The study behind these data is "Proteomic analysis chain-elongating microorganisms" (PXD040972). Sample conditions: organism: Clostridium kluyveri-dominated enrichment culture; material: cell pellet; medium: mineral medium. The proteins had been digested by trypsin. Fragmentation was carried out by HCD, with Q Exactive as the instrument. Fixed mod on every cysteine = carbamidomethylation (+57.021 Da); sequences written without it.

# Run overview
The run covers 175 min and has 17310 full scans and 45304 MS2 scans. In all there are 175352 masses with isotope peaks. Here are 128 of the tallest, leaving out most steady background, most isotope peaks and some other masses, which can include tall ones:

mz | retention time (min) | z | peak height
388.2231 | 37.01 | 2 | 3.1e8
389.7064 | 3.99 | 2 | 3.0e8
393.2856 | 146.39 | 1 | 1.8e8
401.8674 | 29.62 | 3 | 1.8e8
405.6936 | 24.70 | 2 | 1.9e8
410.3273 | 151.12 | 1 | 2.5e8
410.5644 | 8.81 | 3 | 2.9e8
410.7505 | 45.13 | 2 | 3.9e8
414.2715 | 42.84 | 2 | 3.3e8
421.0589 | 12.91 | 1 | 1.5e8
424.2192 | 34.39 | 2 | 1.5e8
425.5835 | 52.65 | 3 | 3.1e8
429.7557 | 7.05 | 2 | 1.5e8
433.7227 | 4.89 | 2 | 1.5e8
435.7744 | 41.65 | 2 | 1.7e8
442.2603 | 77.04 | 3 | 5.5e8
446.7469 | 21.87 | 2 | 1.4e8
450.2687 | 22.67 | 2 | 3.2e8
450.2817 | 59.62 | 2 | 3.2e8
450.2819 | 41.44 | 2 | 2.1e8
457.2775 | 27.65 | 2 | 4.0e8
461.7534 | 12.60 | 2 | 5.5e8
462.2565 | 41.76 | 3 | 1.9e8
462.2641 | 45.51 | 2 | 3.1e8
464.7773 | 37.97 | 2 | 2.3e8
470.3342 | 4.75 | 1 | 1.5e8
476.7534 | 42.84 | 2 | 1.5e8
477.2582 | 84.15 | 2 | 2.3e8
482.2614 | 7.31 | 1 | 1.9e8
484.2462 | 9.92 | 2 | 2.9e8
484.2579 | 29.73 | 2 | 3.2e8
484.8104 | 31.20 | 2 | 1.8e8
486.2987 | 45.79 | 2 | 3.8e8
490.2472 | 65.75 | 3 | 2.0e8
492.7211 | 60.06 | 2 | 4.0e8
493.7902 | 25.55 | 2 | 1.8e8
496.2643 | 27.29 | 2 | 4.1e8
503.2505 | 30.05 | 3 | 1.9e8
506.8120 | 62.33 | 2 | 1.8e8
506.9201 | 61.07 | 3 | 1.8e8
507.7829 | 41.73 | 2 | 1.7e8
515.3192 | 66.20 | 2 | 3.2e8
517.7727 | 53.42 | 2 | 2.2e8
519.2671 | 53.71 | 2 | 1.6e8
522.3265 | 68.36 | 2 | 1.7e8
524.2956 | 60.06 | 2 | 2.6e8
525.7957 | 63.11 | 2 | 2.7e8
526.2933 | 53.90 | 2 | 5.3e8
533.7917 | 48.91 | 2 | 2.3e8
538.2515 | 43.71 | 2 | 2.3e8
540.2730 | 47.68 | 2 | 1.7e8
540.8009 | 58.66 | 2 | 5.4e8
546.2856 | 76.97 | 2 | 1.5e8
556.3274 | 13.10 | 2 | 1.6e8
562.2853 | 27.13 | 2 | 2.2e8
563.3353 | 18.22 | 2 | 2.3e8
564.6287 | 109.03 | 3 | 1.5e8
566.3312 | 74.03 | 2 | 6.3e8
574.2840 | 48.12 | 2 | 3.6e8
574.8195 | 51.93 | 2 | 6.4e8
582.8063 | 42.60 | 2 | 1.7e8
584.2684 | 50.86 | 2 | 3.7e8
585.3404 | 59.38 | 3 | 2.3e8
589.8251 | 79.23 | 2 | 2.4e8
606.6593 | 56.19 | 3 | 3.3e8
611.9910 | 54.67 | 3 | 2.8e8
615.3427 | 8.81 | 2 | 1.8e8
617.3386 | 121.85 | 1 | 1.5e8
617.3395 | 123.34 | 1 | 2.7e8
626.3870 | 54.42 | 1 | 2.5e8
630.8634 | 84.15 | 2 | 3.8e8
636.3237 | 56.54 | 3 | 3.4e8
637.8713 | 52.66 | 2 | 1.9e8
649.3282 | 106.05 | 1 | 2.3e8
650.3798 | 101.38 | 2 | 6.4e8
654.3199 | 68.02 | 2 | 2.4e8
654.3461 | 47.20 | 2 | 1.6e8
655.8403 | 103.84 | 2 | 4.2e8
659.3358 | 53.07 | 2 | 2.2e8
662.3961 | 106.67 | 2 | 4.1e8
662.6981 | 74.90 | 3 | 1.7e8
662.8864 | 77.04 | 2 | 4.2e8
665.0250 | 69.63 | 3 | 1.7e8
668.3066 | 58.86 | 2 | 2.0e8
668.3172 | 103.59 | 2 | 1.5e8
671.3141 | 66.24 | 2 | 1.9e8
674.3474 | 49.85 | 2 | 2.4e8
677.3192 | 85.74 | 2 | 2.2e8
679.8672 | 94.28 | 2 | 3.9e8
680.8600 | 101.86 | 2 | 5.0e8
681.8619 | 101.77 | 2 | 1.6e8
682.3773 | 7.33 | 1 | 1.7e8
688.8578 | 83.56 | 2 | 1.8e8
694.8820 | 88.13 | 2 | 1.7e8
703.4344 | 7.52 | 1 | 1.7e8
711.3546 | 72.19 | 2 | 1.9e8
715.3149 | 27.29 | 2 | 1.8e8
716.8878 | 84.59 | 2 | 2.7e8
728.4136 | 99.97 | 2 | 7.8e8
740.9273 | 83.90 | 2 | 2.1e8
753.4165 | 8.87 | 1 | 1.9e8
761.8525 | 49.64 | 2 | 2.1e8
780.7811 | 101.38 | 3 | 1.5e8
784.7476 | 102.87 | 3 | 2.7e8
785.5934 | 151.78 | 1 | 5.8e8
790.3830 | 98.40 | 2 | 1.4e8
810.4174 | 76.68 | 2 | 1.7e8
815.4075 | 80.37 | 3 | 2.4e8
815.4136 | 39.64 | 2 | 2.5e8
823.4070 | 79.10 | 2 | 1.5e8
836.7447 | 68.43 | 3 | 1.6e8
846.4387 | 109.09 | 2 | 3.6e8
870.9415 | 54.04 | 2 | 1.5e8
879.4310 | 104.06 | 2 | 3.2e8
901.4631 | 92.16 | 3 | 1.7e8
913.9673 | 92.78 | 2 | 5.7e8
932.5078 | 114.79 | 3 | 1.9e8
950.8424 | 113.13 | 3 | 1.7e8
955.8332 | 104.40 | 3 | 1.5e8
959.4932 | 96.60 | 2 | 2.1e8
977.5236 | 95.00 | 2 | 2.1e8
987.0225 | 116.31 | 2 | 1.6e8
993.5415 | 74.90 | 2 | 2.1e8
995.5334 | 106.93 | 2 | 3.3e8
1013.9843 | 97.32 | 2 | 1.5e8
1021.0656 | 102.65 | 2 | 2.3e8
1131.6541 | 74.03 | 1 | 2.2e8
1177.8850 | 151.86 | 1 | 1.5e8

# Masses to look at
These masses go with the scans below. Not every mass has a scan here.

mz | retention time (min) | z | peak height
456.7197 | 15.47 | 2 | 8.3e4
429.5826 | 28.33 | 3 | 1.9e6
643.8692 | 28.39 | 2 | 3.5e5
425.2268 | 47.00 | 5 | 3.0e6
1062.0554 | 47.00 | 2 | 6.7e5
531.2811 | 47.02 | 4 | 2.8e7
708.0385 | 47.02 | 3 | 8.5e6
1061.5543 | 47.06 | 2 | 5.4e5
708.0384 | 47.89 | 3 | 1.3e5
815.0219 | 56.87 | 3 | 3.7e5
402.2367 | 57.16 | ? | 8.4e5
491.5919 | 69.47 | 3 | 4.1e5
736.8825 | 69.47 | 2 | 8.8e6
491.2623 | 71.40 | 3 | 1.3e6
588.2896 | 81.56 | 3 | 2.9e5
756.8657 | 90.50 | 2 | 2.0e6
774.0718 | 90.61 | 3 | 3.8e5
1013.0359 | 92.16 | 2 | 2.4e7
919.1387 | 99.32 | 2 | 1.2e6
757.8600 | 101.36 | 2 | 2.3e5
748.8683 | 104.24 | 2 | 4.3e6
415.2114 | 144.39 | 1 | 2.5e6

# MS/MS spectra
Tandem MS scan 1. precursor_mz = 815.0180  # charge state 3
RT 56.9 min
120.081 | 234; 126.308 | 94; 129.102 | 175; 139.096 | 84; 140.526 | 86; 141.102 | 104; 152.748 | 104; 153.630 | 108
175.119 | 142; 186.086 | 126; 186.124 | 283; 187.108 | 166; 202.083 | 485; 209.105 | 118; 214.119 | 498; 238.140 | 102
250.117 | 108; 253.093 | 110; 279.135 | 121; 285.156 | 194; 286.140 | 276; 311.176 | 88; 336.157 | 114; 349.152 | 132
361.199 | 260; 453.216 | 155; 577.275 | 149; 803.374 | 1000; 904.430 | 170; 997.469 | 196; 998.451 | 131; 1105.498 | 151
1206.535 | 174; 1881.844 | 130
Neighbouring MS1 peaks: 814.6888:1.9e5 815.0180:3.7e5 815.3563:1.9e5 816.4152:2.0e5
Putative peptide: SNFVDHHDHFTNSTPESEWR as its M+1 isotope, 90%
What each peak is:
mz,ion
803.374,y6
202.083,b2
286.140,int(STP)
361.199,y2
120.081,imm. F
1206.535,y10
904.430,y7
1105.498,y9
577.275,y4
175.119,y1
349.152,b3
253.093,int(DH)

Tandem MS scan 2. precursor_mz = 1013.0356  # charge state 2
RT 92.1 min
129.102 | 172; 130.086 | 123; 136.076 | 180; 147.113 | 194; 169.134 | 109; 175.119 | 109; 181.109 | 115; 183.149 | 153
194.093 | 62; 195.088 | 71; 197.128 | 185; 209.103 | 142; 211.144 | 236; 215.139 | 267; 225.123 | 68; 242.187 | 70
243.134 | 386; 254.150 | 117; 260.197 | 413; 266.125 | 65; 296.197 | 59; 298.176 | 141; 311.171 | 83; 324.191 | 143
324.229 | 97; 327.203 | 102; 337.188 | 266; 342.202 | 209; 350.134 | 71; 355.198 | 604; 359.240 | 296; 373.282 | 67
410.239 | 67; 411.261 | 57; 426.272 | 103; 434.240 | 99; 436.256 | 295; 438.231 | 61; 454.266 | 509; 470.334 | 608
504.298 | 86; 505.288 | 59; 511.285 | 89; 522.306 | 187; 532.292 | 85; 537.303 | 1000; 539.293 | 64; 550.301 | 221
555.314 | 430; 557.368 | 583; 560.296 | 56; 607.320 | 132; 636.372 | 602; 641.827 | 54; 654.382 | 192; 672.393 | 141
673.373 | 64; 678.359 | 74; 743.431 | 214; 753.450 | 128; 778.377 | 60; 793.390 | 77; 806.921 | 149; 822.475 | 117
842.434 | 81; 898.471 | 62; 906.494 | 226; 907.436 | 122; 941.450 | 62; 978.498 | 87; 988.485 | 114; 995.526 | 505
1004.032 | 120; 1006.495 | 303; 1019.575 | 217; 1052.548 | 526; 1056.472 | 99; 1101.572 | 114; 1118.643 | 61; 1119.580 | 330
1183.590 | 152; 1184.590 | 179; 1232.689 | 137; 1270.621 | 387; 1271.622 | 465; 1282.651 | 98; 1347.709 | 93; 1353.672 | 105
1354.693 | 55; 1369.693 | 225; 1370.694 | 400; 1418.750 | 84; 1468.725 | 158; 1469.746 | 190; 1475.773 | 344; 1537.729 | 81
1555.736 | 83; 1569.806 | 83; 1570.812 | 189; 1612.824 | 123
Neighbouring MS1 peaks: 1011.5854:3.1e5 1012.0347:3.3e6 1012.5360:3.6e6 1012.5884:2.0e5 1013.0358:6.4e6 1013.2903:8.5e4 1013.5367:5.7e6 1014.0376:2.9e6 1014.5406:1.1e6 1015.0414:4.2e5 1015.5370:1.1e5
Putative peptide: ELVAHGADNVLYADSPLLK, 75%
What each peak is:
mz,ion
470.334,y4
557.368,y5
260.197,y2
243.134,b2
1475.773,y14
1119.580,b11
1006.495,b10
215.139,a2
211.144,int(PL)
906.494,y8
550.301,b5
1019.575,y9
743.431,y7
342.202,b3
147.113,y1
654.382,y6-H2O
522.306,a5
136.076,imm. Y
129.102,y1-H2O
1468.725,b14
183.149,int(PL-CO)
806.921,y15 2+
324.191,b3-H2O
209.103,int(AH)
672.393,y6
298.176,int(SPL)
1232.689,y11
607.320,b6
1612.824,y15
130.086,y1-NH3
907.436,b9
1004.032,precursor-H2O 2+
181.109,int(AH-CO)
988.485,b10-H2O
1101.572,b11-H2O
1353.672,b13
327.203,int(NVL)
1282.651,b12
324.229,int(PLL)
1347.709,y12
978.498,a10
532.292,b5-H2O
1418.750,y13
1555.736,b15
842.434,y16 2+
1537.729,b15-H2O
793.390,b8
678.359,b7
350.134,int(YAD)
195.088,int(HG)
242.187,y2-H2O
225.123,b2-H2O
373.282,y3
266.125,int(AHG)
1118.643,y10
778.377,b15 2+
411.261,int(SPLL)
560.296,b11 2+
641.827,b12 2+

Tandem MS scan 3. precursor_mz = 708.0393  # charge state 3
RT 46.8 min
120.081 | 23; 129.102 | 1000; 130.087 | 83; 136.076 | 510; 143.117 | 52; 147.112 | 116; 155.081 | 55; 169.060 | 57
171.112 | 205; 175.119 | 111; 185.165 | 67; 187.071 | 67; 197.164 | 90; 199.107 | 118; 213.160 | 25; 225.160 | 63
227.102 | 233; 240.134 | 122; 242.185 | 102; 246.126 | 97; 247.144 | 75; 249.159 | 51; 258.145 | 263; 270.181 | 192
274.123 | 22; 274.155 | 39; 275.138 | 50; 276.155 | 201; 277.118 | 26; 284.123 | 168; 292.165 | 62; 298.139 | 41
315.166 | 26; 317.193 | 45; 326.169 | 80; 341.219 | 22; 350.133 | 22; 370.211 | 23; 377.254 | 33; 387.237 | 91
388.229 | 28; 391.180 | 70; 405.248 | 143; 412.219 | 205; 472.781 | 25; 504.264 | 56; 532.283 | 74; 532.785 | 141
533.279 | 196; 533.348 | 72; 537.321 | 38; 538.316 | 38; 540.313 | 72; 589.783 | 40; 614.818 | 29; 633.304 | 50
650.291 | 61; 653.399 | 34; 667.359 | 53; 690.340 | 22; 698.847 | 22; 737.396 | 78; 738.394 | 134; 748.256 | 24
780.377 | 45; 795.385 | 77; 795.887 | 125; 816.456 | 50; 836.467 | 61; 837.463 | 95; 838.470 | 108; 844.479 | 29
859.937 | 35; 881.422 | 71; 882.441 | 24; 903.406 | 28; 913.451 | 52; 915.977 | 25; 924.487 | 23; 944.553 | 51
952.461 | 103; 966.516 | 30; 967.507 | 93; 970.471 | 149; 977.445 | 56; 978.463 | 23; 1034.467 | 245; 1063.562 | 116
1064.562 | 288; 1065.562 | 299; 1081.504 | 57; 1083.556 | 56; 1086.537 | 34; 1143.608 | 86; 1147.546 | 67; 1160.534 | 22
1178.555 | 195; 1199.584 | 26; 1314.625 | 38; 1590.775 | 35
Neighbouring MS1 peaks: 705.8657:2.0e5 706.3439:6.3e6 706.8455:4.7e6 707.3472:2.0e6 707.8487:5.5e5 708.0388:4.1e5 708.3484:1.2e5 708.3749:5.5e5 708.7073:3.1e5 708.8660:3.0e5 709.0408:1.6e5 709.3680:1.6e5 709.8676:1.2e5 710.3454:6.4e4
Putative peptide: KYLKPGEKPEATFELDEK, 99%
What each peak is:
mz,ion
129.102,y1-H2O
136.076,imm. Y
258.145,y2-H2O
412.219,int(KPGE)
276.155,y2
1178.555,y10
284.123,int(PGE)
405.248,b3
795.887,y14 2+ iso1
147.112,y1
952.461,y8
387.237,b3-H2O
130.087,y1-NH3
795.385,y14 2+
533.348,b4
881.422,y7
391.180,y3
292.165,b2
1081.504,y9
504.264,y4
944.553,b8
633.304,y5
275.138,b2-NH3
816.456,b7
780.377,y6
298.139,int(PEA)
589.783,y10 2+
274.155,b2-H2O
377.254,a3
315.166,int(GEK)
915.977,y16 2+
472.781,b8 2+
120.081,imm. F
1160.534,y10-H2O

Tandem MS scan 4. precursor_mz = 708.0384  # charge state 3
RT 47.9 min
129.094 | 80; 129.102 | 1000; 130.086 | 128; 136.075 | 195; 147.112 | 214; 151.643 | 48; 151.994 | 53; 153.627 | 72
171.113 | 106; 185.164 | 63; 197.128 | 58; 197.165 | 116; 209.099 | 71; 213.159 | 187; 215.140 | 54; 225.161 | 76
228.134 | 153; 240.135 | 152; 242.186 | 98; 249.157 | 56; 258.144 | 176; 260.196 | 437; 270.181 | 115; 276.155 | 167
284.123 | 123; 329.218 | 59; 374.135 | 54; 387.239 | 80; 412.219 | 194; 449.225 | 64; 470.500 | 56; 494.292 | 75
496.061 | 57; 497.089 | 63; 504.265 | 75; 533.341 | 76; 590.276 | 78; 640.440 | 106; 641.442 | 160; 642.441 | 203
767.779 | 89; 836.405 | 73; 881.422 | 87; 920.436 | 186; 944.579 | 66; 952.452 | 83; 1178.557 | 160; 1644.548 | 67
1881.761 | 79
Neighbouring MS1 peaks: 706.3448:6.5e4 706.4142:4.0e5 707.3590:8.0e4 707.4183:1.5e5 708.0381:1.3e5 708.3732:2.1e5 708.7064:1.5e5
The same precursor as scan 3. Recurring here: scan 3's b4, y1, y2, y4, y7, y8 and y10.
Putative peptide: KYLKPGEKPEATFELDEK, 90%
What each peak is:
mz,ion
129.102,y1-H2O
147.112,y1
136.075,imm. Y
412.219,int(KPGE)
258.144,y2-H2O
276.155,y2
1178.557,y10
130.086,y1-NH3
284.123,int(PGE)
881.422,y7
952.452,y8
387.239,b3-H2O
533.341,b4
504.265,y4

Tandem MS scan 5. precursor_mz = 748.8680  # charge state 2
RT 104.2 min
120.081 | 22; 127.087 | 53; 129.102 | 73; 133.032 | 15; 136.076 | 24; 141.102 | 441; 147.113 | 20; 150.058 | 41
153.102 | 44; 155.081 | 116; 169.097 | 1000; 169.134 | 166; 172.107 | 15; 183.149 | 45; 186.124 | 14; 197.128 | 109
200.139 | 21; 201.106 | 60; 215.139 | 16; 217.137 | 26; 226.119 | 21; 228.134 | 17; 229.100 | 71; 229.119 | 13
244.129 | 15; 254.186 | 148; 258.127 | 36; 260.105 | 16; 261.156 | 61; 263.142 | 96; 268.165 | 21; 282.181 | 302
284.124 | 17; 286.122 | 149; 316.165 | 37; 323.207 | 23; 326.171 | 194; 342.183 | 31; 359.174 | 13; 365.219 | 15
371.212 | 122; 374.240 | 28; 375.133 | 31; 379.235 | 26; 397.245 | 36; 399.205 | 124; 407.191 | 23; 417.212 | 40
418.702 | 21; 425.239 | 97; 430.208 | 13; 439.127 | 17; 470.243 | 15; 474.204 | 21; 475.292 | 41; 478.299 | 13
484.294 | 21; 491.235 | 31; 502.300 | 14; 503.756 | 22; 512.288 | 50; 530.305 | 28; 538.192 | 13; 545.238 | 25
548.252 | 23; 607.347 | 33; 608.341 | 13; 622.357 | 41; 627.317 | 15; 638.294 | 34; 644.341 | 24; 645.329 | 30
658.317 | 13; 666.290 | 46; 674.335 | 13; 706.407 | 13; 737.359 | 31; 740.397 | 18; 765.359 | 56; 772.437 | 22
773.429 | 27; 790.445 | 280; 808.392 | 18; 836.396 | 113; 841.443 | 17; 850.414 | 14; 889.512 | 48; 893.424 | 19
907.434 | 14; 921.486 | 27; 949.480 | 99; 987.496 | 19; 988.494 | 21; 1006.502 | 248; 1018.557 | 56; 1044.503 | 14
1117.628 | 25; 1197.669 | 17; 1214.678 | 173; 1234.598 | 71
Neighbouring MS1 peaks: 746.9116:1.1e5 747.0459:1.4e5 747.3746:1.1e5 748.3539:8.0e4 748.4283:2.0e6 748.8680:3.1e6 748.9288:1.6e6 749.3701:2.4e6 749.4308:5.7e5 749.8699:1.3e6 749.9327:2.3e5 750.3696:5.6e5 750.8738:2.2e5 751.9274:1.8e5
Putative peptide: KYDCVVAIGPMIM, 98%
What each peak is:
mz,ion
1006.502,b9
836.396,b7
949.480,b8
263.142,y2
1234.598,b11
765.359,b6
666.290,b5
150.058,y1
638.294,a5
491.235,y4
921.486,a8
136.076,imm. Y
548.252,y5
407.191,b3
503.756,b9 2+
418.702,b7 2+
988.494,b9-H2O

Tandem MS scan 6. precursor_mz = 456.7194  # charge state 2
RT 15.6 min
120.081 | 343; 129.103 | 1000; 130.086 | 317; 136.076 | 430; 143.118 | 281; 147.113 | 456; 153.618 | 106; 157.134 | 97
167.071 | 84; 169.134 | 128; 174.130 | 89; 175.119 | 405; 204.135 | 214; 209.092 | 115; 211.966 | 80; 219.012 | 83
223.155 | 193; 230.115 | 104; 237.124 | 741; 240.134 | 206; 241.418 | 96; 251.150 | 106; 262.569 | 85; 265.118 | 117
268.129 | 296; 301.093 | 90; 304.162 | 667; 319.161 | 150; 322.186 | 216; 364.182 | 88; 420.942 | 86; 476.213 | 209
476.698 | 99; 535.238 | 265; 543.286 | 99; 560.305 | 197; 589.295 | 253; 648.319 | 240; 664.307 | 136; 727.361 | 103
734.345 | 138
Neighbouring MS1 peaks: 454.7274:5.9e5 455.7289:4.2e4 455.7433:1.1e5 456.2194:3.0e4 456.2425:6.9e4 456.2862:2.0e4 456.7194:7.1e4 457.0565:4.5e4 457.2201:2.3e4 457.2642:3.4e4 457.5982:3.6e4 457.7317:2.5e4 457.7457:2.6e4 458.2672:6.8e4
Putative peptide: TYISEDGK, 85%
What each peak is:
mz,ion
129.103,y1-H2O
237.124,a2
147.113,y1
136.076,imm. Y
130.086,y1-NH3
535.238,y5
648.319,y6
204.135,y2
319.161,y3
265.118,b2

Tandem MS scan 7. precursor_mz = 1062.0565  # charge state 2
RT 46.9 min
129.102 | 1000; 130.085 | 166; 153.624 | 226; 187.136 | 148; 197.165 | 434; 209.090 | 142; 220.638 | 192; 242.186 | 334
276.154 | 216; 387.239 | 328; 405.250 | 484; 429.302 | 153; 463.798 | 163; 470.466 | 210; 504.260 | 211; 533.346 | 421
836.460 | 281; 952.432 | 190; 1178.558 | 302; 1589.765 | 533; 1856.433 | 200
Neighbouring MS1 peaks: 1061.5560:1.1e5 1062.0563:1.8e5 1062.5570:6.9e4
Putative peptide: KYLKPGEKPEATFELDEK as its M+1 isotope, 90%
What each peak is:
mz,ion
129.102,y1-H2O
1589.765,y14
405.250,b3
533.346,b4
242.186,int(LK)
387.239,b3-H2O
1178.558,y10
276.154,y2
504.260,y4
130.085,y1-NH3

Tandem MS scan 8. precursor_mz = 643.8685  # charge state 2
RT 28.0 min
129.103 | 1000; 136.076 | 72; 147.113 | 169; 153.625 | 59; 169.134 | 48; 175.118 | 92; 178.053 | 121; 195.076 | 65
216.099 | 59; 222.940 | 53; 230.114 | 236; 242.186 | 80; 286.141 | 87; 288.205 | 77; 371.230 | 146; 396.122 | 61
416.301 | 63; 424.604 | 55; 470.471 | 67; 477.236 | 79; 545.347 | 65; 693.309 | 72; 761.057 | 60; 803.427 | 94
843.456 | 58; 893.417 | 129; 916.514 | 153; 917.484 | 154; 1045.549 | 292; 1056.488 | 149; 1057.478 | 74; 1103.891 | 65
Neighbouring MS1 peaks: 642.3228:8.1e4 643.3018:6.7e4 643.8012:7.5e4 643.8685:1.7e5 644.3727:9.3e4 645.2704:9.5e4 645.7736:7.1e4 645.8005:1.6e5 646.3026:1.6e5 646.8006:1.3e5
Putative peptide: LKELEEEIRK, 99%
What each peak is:
mz,ion
129.103,y1-H2O
1045.549,y8
147.113,y1
916.514,y7
371.230,b3
803.427,y6
242.186,b2
545.347,y4
416.301,y3

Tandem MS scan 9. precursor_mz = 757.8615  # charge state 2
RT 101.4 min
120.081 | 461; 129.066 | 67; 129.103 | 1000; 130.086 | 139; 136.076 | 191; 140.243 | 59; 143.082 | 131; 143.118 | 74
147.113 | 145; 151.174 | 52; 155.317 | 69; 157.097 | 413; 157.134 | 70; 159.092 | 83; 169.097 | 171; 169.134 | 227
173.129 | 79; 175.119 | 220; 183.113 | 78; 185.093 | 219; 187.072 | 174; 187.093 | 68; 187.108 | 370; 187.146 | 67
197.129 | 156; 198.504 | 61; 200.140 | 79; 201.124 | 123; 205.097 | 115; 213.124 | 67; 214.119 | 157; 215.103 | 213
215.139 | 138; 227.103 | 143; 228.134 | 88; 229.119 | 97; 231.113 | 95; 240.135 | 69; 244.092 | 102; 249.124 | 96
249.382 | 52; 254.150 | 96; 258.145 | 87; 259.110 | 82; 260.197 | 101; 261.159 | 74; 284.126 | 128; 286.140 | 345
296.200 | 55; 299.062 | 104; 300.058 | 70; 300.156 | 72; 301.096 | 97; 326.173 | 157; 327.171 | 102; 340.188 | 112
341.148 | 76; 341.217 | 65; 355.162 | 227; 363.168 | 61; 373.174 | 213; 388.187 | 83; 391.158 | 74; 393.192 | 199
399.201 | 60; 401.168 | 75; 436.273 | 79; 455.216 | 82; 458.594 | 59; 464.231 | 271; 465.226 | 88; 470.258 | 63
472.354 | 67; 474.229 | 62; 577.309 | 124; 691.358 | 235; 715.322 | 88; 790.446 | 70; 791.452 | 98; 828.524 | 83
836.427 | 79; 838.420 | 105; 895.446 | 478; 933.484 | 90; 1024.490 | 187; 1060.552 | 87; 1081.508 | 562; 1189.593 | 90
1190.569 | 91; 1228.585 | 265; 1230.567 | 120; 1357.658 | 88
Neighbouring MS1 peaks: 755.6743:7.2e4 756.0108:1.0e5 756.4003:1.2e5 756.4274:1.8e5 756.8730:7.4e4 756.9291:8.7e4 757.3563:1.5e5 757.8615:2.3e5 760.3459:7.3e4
Putative peptide: GVEFGEGFNIASMR as its M+1 isotope, 99%
What each peak is:
mz,ion
129.103,a2
1081.508,y10
895.446,y8
120.081,imm. F
157.097,b2
286.140,b3
464.231,y4
1228.585,y11
691.358,y6
175.119,y1
393.192,y3
1024.490,y9
577.309,y5
838.420,y7
244.092,int(GEG)
258.145,a3

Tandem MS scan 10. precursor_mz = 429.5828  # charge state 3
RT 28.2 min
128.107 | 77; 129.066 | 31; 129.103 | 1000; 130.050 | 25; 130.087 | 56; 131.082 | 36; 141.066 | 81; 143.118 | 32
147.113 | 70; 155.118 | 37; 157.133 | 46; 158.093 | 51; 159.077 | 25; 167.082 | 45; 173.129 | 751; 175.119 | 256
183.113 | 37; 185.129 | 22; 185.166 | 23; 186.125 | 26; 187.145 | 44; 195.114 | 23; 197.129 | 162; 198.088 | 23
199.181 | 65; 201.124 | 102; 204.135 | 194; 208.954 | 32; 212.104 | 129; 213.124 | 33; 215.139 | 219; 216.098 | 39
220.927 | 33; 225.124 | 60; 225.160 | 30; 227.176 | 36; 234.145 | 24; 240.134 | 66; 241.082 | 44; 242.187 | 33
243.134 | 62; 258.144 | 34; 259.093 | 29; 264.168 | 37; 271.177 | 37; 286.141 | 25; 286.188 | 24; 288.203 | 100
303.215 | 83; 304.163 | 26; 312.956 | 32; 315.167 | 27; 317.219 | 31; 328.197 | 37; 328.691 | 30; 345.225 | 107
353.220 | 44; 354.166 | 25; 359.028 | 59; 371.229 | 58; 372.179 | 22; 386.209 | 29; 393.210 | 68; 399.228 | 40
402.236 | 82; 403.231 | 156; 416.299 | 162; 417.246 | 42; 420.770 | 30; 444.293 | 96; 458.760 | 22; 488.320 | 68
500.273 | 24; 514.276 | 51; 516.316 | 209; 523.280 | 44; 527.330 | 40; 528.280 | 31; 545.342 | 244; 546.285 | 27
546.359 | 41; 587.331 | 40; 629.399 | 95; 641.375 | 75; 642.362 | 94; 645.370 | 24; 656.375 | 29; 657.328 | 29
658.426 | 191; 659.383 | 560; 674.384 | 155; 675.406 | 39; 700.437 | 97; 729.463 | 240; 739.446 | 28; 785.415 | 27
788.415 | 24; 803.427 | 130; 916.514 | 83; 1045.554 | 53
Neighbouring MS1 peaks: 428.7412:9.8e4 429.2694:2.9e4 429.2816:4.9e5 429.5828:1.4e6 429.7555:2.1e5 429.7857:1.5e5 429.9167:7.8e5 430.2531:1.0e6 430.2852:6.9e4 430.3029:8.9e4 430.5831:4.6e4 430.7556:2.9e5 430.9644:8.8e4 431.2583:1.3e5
The same neutral mass as scan 8, at another charge and at about the same time. Recurring here: scan 8's b2, b3, y1, y3, y4, y6, y7 and y8.
Putative peptide: LKELEEEIRK, 99%
What each peak is:
mz,ion
129.103,y1-H2O
545.342,y4
416.299,y3
674.384,y5
803.427,y6
303.215,y2
916.514,y7
147.113,y1
393.210,y6-H2O 2+
371.229,b3
130.087,y1-NH3
1045.554,y8
514.276,y8-H2O 2+
353.220,b3-H2O
523.280,y8 2+
587.331,y9 2+
527.330,y4-H2O
264.168,y4-H2O 2+
242.187,b2
225.160,b2-NH3
328.691,y5-H2O 2+
656.375,y5-H2O
785.415,y6-H2O
286.188,y2-NH3
234.145,b4-NH3 2+
458.760,y7 2+

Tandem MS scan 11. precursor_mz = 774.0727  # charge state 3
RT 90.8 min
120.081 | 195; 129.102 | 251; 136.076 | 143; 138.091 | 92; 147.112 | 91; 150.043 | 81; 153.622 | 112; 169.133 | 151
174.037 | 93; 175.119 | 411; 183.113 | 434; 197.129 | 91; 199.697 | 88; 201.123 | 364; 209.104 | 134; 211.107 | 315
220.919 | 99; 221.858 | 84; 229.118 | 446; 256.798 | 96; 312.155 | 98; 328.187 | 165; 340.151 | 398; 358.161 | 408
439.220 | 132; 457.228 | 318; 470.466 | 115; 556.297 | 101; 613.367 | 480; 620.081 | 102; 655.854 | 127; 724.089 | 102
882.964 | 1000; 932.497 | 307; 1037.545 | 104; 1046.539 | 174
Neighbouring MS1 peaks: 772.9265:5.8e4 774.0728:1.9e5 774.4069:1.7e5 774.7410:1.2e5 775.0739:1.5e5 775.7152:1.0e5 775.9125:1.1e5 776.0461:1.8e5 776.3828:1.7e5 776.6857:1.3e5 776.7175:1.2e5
Putative peptide: EVEVVPVEEPSIREDIPVER, 90%
What each peak is:
mz,ion
882.964,y15 2+
613.367,y5
229.118,b2
175.119,y1
358.161,b3
340.151,b3-H2O
201.123,a2
457.228,b4
211.107,b2-H2O
932.497,y16 2+
1046.539,y18 2+
328.187,int(VEV)
169.133,int(VP-CO)
439.220,b4-H2O
655.854,y11 2+
1037.545,y18-H2O 2+
556.297,b5
197.129,int(VP)

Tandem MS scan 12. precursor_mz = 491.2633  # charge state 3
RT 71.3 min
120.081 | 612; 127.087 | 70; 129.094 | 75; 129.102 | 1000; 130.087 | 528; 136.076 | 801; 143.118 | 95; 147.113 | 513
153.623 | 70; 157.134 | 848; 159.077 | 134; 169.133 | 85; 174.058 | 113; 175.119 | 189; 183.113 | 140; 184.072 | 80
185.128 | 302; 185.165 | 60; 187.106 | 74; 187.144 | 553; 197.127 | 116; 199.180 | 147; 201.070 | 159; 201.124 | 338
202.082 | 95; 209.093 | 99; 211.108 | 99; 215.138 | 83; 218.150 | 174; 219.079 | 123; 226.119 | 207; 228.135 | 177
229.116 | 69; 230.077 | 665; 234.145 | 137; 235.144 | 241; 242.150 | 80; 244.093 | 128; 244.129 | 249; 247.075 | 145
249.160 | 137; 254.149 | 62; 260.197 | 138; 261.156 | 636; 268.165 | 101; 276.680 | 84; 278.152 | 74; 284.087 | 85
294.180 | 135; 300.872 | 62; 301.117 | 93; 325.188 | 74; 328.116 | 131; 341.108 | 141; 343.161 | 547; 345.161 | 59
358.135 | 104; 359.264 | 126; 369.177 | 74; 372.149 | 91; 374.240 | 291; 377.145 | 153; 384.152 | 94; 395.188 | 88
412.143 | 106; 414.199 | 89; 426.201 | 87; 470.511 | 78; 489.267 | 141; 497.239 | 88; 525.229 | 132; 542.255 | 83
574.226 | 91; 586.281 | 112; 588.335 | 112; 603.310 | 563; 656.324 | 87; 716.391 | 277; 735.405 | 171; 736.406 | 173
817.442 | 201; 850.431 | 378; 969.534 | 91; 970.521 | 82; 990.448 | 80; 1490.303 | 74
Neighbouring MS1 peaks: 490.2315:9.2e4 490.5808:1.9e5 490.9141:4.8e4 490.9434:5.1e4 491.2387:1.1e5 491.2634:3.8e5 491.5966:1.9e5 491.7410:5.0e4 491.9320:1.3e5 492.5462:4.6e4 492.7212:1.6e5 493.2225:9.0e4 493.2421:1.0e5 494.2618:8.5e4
Putative peptide: ALNDAGLTINDINK, 99%
What each peak is:
mz,ion
129.102,y1-H2O
157.134,a2
261.156,y2
603.310,y5
343.161,int(LND)
130.087,y1-NH3
147.113,y1
185.128,b2
374.240,y3
716.391,y6
244.129,y2-NH3
817.442,y7
489.267,y4
525.229,b6-NH3
244.093,int(DAG)
586.281,y5-NH3
358.135,int(NDAG)
301.117,int(NDA)
969.534,y9-H2O
414.199,b4
542.255,b6
970.521,y9-NH3
242.150,int(AGL)

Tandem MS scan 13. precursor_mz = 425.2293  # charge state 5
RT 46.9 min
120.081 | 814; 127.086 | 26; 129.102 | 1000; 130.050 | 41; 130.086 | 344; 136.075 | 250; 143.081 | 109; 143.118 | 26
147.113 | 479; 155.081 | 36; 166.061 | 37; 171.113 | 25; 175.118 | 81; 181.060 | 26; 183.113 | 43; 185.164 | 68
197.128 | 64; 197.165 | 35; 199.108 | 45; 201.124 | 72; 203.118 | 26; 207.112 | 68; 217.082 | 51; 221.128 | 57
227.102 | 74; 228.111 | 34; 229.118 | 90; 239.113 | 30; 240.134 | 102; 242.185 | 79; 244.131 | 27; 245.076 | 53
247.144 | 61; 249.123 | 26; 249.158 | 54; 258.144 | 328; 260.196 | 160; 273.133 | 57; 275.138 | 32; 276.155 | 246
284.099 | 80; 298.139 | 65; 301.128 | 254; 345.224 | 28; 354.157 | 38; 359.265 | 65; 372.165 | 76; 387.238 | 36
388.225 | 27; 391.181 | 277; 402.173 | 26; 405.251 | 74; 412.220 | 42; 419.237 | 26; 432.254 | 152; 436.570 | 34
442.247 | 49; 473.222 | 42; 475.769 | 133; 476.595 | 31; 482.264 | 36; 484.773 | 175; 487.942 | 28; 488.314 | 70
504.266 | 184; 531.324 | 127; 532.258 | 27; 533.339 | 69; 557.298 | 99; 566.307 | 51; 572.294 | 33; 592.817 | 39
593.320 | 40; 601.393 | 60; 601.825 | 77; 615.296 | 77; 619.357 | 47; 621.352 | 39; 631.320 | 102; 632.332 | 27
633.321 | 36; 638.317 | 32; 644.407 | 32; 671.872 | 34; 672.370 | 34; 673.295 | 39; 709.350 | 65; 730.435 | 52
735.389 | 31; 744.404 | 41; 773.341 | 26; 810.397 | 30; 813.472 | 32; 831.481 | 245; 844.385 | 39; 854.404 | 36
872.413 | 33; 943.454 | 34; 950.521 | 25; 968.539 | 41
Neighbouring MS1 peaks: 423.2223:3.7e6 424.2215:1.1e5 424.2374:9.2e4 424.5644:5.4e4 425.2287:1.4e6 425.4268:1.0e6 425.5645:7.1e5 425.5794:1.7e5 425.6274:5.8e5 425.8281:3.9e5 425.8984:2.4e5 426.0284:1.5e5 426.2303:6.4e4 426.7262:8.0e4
The same neutral mass as scan 3, at another charge and at about the same time. Shared peaks include scan 3's b3, b4, y1, y2, y3 and y4.
Putative peptide: KYLKPGEKPEATFELDEK, 90%
What each peak is:
mz,ion
129.102,y1-H2O
120.081,imm. F
147.113,y1
130.086,y1-NH3
258.144,y2-H2O
391.181,y3
136.075,imm. Y
276.155,y2
504.266,y4
615.296,y5-H2O
405.251,b3
533.339,b4
709.350,y12-H2O 2+
298.139,int(PEA)
412.220,int(KPGE)
621.352,b11 2+
633.321,y5
387.238,b3-H2O
672.370,b12 2+ iso1
671.872,b12 2+
275.138,b2-NH3
638.317,int(PGEKPE)
532.258,y9-H2O 2+
388.225,b3-NH3

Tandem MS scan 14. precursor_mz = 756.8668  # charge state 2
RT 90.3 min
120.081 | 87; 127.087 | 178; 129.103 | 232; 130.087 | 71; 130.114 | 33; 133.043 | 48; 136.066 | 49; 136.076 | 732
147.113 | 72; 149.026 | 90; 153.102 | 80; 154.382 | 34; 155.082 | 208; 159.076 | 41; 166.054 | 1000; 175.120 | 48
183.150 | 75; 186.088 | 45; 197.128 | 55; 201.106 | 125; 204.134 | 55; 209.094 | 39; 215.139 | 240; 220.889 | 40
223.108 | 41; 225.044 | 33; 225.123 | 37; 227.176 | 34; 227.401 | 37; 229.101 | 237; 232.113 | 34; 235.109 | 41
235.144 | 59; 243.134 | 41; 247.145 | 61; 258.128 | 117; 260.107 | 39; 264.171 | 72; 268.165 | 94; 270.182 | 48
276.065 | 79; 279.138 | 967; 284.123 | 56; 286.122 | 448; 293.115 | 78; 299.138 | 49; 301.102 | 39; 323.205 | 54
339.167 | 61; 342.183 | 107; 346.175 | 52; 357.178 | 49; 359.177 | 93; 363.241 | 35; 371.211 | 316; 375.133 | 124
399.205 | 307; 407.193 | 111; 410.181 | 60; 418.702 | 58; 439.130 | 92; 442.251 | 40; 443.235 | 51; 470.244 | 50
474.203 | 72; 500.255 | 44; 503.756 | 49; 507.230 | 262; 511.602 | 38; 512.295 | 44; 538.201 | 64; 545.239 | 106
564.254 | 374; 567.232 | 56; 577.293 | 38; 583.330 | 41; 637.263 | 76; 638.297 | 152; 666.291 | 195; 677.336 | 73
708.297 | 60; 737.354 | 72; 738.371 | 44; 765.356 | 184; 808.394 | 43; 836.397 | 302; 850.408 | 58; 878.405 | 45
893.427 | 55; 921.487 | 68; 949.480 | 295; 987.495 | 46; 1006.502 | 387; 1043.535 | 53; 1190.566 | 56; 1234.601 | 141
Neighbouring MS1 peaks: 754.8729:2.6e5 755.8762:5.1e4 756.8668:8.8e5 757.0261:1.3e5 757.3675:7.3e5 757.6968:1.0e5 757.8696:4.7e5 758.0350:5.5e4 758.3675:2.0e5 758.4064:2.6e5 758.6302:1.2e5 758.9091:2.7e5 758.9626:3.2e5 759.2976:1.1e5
Compared with scan 5, this peptide measures about 16.00 Da heavier. Recurring here: scan 5's b5, b6, b7, b7 2+, b8, b9, b9 2+ and b11. Moved by the same mass: scan 5's y1 to 166.054, y2 to 279.138, y4 to 507.230, y5 to 564.254.
Putative peptide: KYDCVVAIGPMIM[Oxidation], 99%
What each peak is:
mz,ion
166.054,y1
279.138,y2
136.076,imm. Y
286.122,int(GPM)
1006.502,b9
564.254,y5
399.205,int(IGPM)
836.397,b7
949.480,b8
507.230,y4
215.139,y2-CH4SO
229.101,int(PM)
155.082,int(GP)
666.291,b5
765.356,b6
127.087,int(GP-CO)
638.297,a5
1234.601,b11
201.106,int(PM-CO)
375.133,int(DCV)
407.193,b3
342.183,int(PMI)
268.165,int(IGP)
359.177,int(CVV)
439.130,int(YDC)
276.065,int(DC)
677.336,y6
264.171,a2
474.203,int(DCVV)
921.487,a8
538.201,int(YDCV)
410.181,y3
418.702,b7 2+
567.232,b4
443.235,y4-CH4SO
503.756,b9 2+
270.182,int(VVA)
133.043,imm. C(cam)
500.255,y5-CH4SO
260.107,int(CV)
232.113,int(CV-CO)

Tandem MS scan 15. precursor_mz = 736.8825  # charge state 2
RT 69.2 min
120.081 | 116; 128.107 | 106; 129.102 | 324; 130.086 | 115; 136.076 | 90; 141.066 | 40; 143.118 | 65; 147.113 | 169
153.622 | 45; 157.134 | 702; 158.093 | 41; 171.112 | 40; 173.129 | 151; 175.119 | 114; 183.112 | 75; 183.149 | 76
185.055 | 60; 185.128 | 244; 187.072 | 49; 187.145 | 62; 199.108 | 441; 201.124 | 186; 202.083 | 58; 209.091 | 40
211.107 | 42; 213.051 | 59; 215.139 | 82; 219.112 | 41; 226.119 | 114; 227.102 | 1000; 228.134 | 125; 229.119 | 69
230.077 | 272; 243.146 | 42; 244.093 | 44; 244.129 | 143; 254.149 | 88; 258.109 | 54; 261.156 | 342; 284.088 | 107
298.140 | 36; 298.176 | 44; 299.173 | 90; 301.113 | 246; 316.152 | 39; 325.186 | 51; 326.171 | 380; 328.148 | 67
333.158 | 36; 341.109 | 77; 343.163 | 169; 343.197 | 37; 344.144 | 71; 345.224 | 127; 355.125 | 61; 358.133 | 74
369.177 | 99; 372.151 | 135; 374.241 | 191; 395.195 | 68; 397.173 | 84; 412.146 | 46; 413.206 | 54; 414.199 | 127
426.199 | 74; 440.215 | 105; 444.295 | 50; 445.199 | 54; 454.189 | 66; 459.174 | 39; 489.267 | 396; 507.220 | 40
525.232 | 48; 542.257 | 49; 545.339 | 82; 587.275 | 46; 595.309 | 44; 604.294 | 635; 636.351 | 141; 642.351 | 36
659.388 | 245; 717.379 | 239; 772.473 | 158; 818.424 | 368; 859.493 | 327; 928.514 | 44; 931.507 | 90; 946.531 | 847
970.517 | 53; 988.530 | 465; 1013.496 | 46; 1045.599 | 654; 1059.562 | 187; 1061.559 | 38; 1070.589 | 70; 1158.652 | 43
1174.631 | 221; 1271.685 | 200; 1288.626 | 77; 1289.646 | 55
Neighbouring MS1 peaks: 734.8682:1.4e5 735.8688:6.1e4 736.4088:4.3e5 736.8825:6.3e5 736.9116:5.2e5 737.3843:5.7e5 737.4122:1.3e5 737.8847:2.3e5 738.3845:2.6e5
Compared with scan 12, this peptide measures about 0.98 Da heavier. The peaks in common include that scan's b2, b4, b6, y1, y2, y3 and y4. Shifted by that mass: that scan's y5 to 604.294, y6 to 717.379, y7 to 818.424.
Putative peptide: ALNDAGLTIN[Deamidated]DINK, 99%
What each peak is:
mz,ion
157.134,a2
604.294,y5
988.530,y9
489.267,y4
818.424,y7
261.156,y2
129.102,y1-H2O
301.113,int(NDA)
185.128,b2
717.379,y6
374.241,y3
1059.562,y10
147.113,y1
343.163,int(LND)
244.129,y2-NH3
414.199,b4
130.086,y1-NH3
299.173,b3
931.507,y8
397.173,b4-NH3
358.133,int(NDAG)
344.144,int(IN[Deamidated]D)
970.517,y9-H2O
542.257,b6
525.232,b6-NH3
244.093,int(DAG)
243.146,y2-H2O
343.197,int(AGLT)

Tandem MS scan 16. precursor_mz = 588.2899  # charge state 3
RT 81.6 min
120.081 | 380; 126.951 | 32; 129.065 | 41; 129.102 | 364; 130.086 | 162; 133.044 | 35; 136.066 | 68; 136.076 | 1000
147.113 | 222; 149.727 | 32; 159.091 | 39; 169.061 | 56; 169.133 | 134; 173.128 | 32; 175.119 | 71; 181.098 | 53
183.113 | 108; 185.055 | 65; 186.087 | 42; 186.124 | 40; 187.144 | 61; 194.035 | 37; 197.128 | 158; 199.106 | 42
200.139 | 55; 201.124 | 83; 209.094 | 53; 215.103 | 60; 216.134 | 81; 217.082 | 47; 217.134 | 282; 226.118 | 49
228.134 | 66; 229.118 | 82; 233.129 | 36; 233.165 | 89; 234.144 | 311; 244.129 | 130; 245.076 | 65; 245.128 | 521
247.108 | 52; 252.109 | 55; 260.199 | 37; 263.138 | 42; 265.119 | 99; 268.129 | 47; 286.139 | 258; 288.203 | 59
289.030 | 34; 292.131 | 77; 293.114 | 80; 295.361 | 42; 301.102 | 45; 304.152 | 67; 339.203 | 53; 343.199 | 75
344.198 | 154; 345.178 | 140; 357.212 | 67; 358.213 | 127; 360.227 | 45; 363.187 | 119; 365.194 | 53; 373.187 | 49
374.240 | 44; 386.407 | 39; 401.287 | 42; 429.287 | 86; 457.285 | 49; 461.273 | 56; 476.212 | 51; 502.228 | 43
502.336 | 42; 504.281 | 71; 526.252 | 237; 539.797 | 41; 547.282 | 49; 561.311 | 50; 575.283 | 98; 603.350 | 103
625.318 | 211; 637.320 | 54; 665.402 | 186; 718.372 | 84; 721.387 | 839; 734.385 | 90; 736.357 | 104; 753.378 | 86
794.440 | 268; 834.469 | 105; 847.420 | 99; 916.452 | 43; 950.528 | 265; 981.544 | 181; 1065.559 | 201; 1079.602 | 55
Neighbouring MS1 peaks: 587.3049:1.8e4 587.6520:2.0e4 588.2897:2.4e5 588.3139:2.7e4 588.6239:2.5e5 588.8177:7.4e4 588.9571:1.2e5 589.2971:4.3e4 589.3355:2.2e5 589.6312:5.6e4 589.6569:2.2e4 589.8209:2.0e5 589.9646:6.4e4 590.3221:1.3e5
Putative peptide: KDFIVDEYQVYESK, 99%
What each peak is:
mz,ion
136.076,imm. Y
120.081,imm. F
129.102,y1-H2O
234.144,y2
526.252,y4
147.113,y1
625.318,y5
130.086,y1-NH3
345.178,y3-H2O
244.129,b2
363.187,y3
736.357,y6-NH3
603.350,b5
847.420,b7
753.378,y6
718.372,b6
216.134,a2
504.281,b4
226.118,b2-H2O
373.187,b3-H2O
360.227,int(FIV)
916.452,y7

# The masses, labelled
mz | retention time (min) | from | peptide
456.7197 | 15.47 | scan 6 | TYISEDGK
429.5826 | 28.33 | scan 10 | LKELEEEIRK
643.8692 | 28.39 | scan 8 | LKELEEEIRK
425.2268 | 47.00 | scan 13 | KYLKPGEKPEATFELDEK
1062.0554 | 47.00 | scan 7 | KYLKPGEKPEATFELDEK as its M+1 isotope
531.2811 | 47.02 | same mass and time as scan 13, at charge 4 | KYLKPGEKPEATFELDEK
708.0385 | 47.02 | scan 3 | KYLKPGEKPEATFELDEK
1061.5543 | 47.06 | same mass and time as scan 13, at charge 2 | KYLKPGEKPEATFELDEK
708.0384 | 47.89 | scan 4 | KYLKPGEKPEATFELDEK
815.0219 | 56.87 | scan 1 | SNFVDHHDHFTNSTPESEWR as its M+1 isotope
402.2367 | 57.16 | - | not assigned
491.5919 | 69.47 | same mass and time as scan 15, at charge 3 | ALNDAGLTIN[Deamidated]DINK
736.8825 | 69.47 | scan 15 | ALNDAGLTIN[Deamidated]DINK
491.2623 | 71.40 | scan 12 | ALNDAGLTINDINK
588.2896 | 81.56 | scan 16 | KDFIVDEYQVYESK
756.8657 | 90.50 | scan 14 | KYDCVVAIGPMIM[Oxidation]
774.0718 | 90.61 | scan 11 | EVEVVPVEEPSIREDIPVER
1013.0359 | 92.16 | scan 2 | ELVAHGADNVLYADSPLLK (uncertain)
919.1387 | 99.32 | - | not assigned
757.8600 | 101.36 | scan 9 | GVEFGEGFNIASMR as its M+1 isotope
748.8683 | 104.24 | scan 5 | KYDCVVAIGPMIM
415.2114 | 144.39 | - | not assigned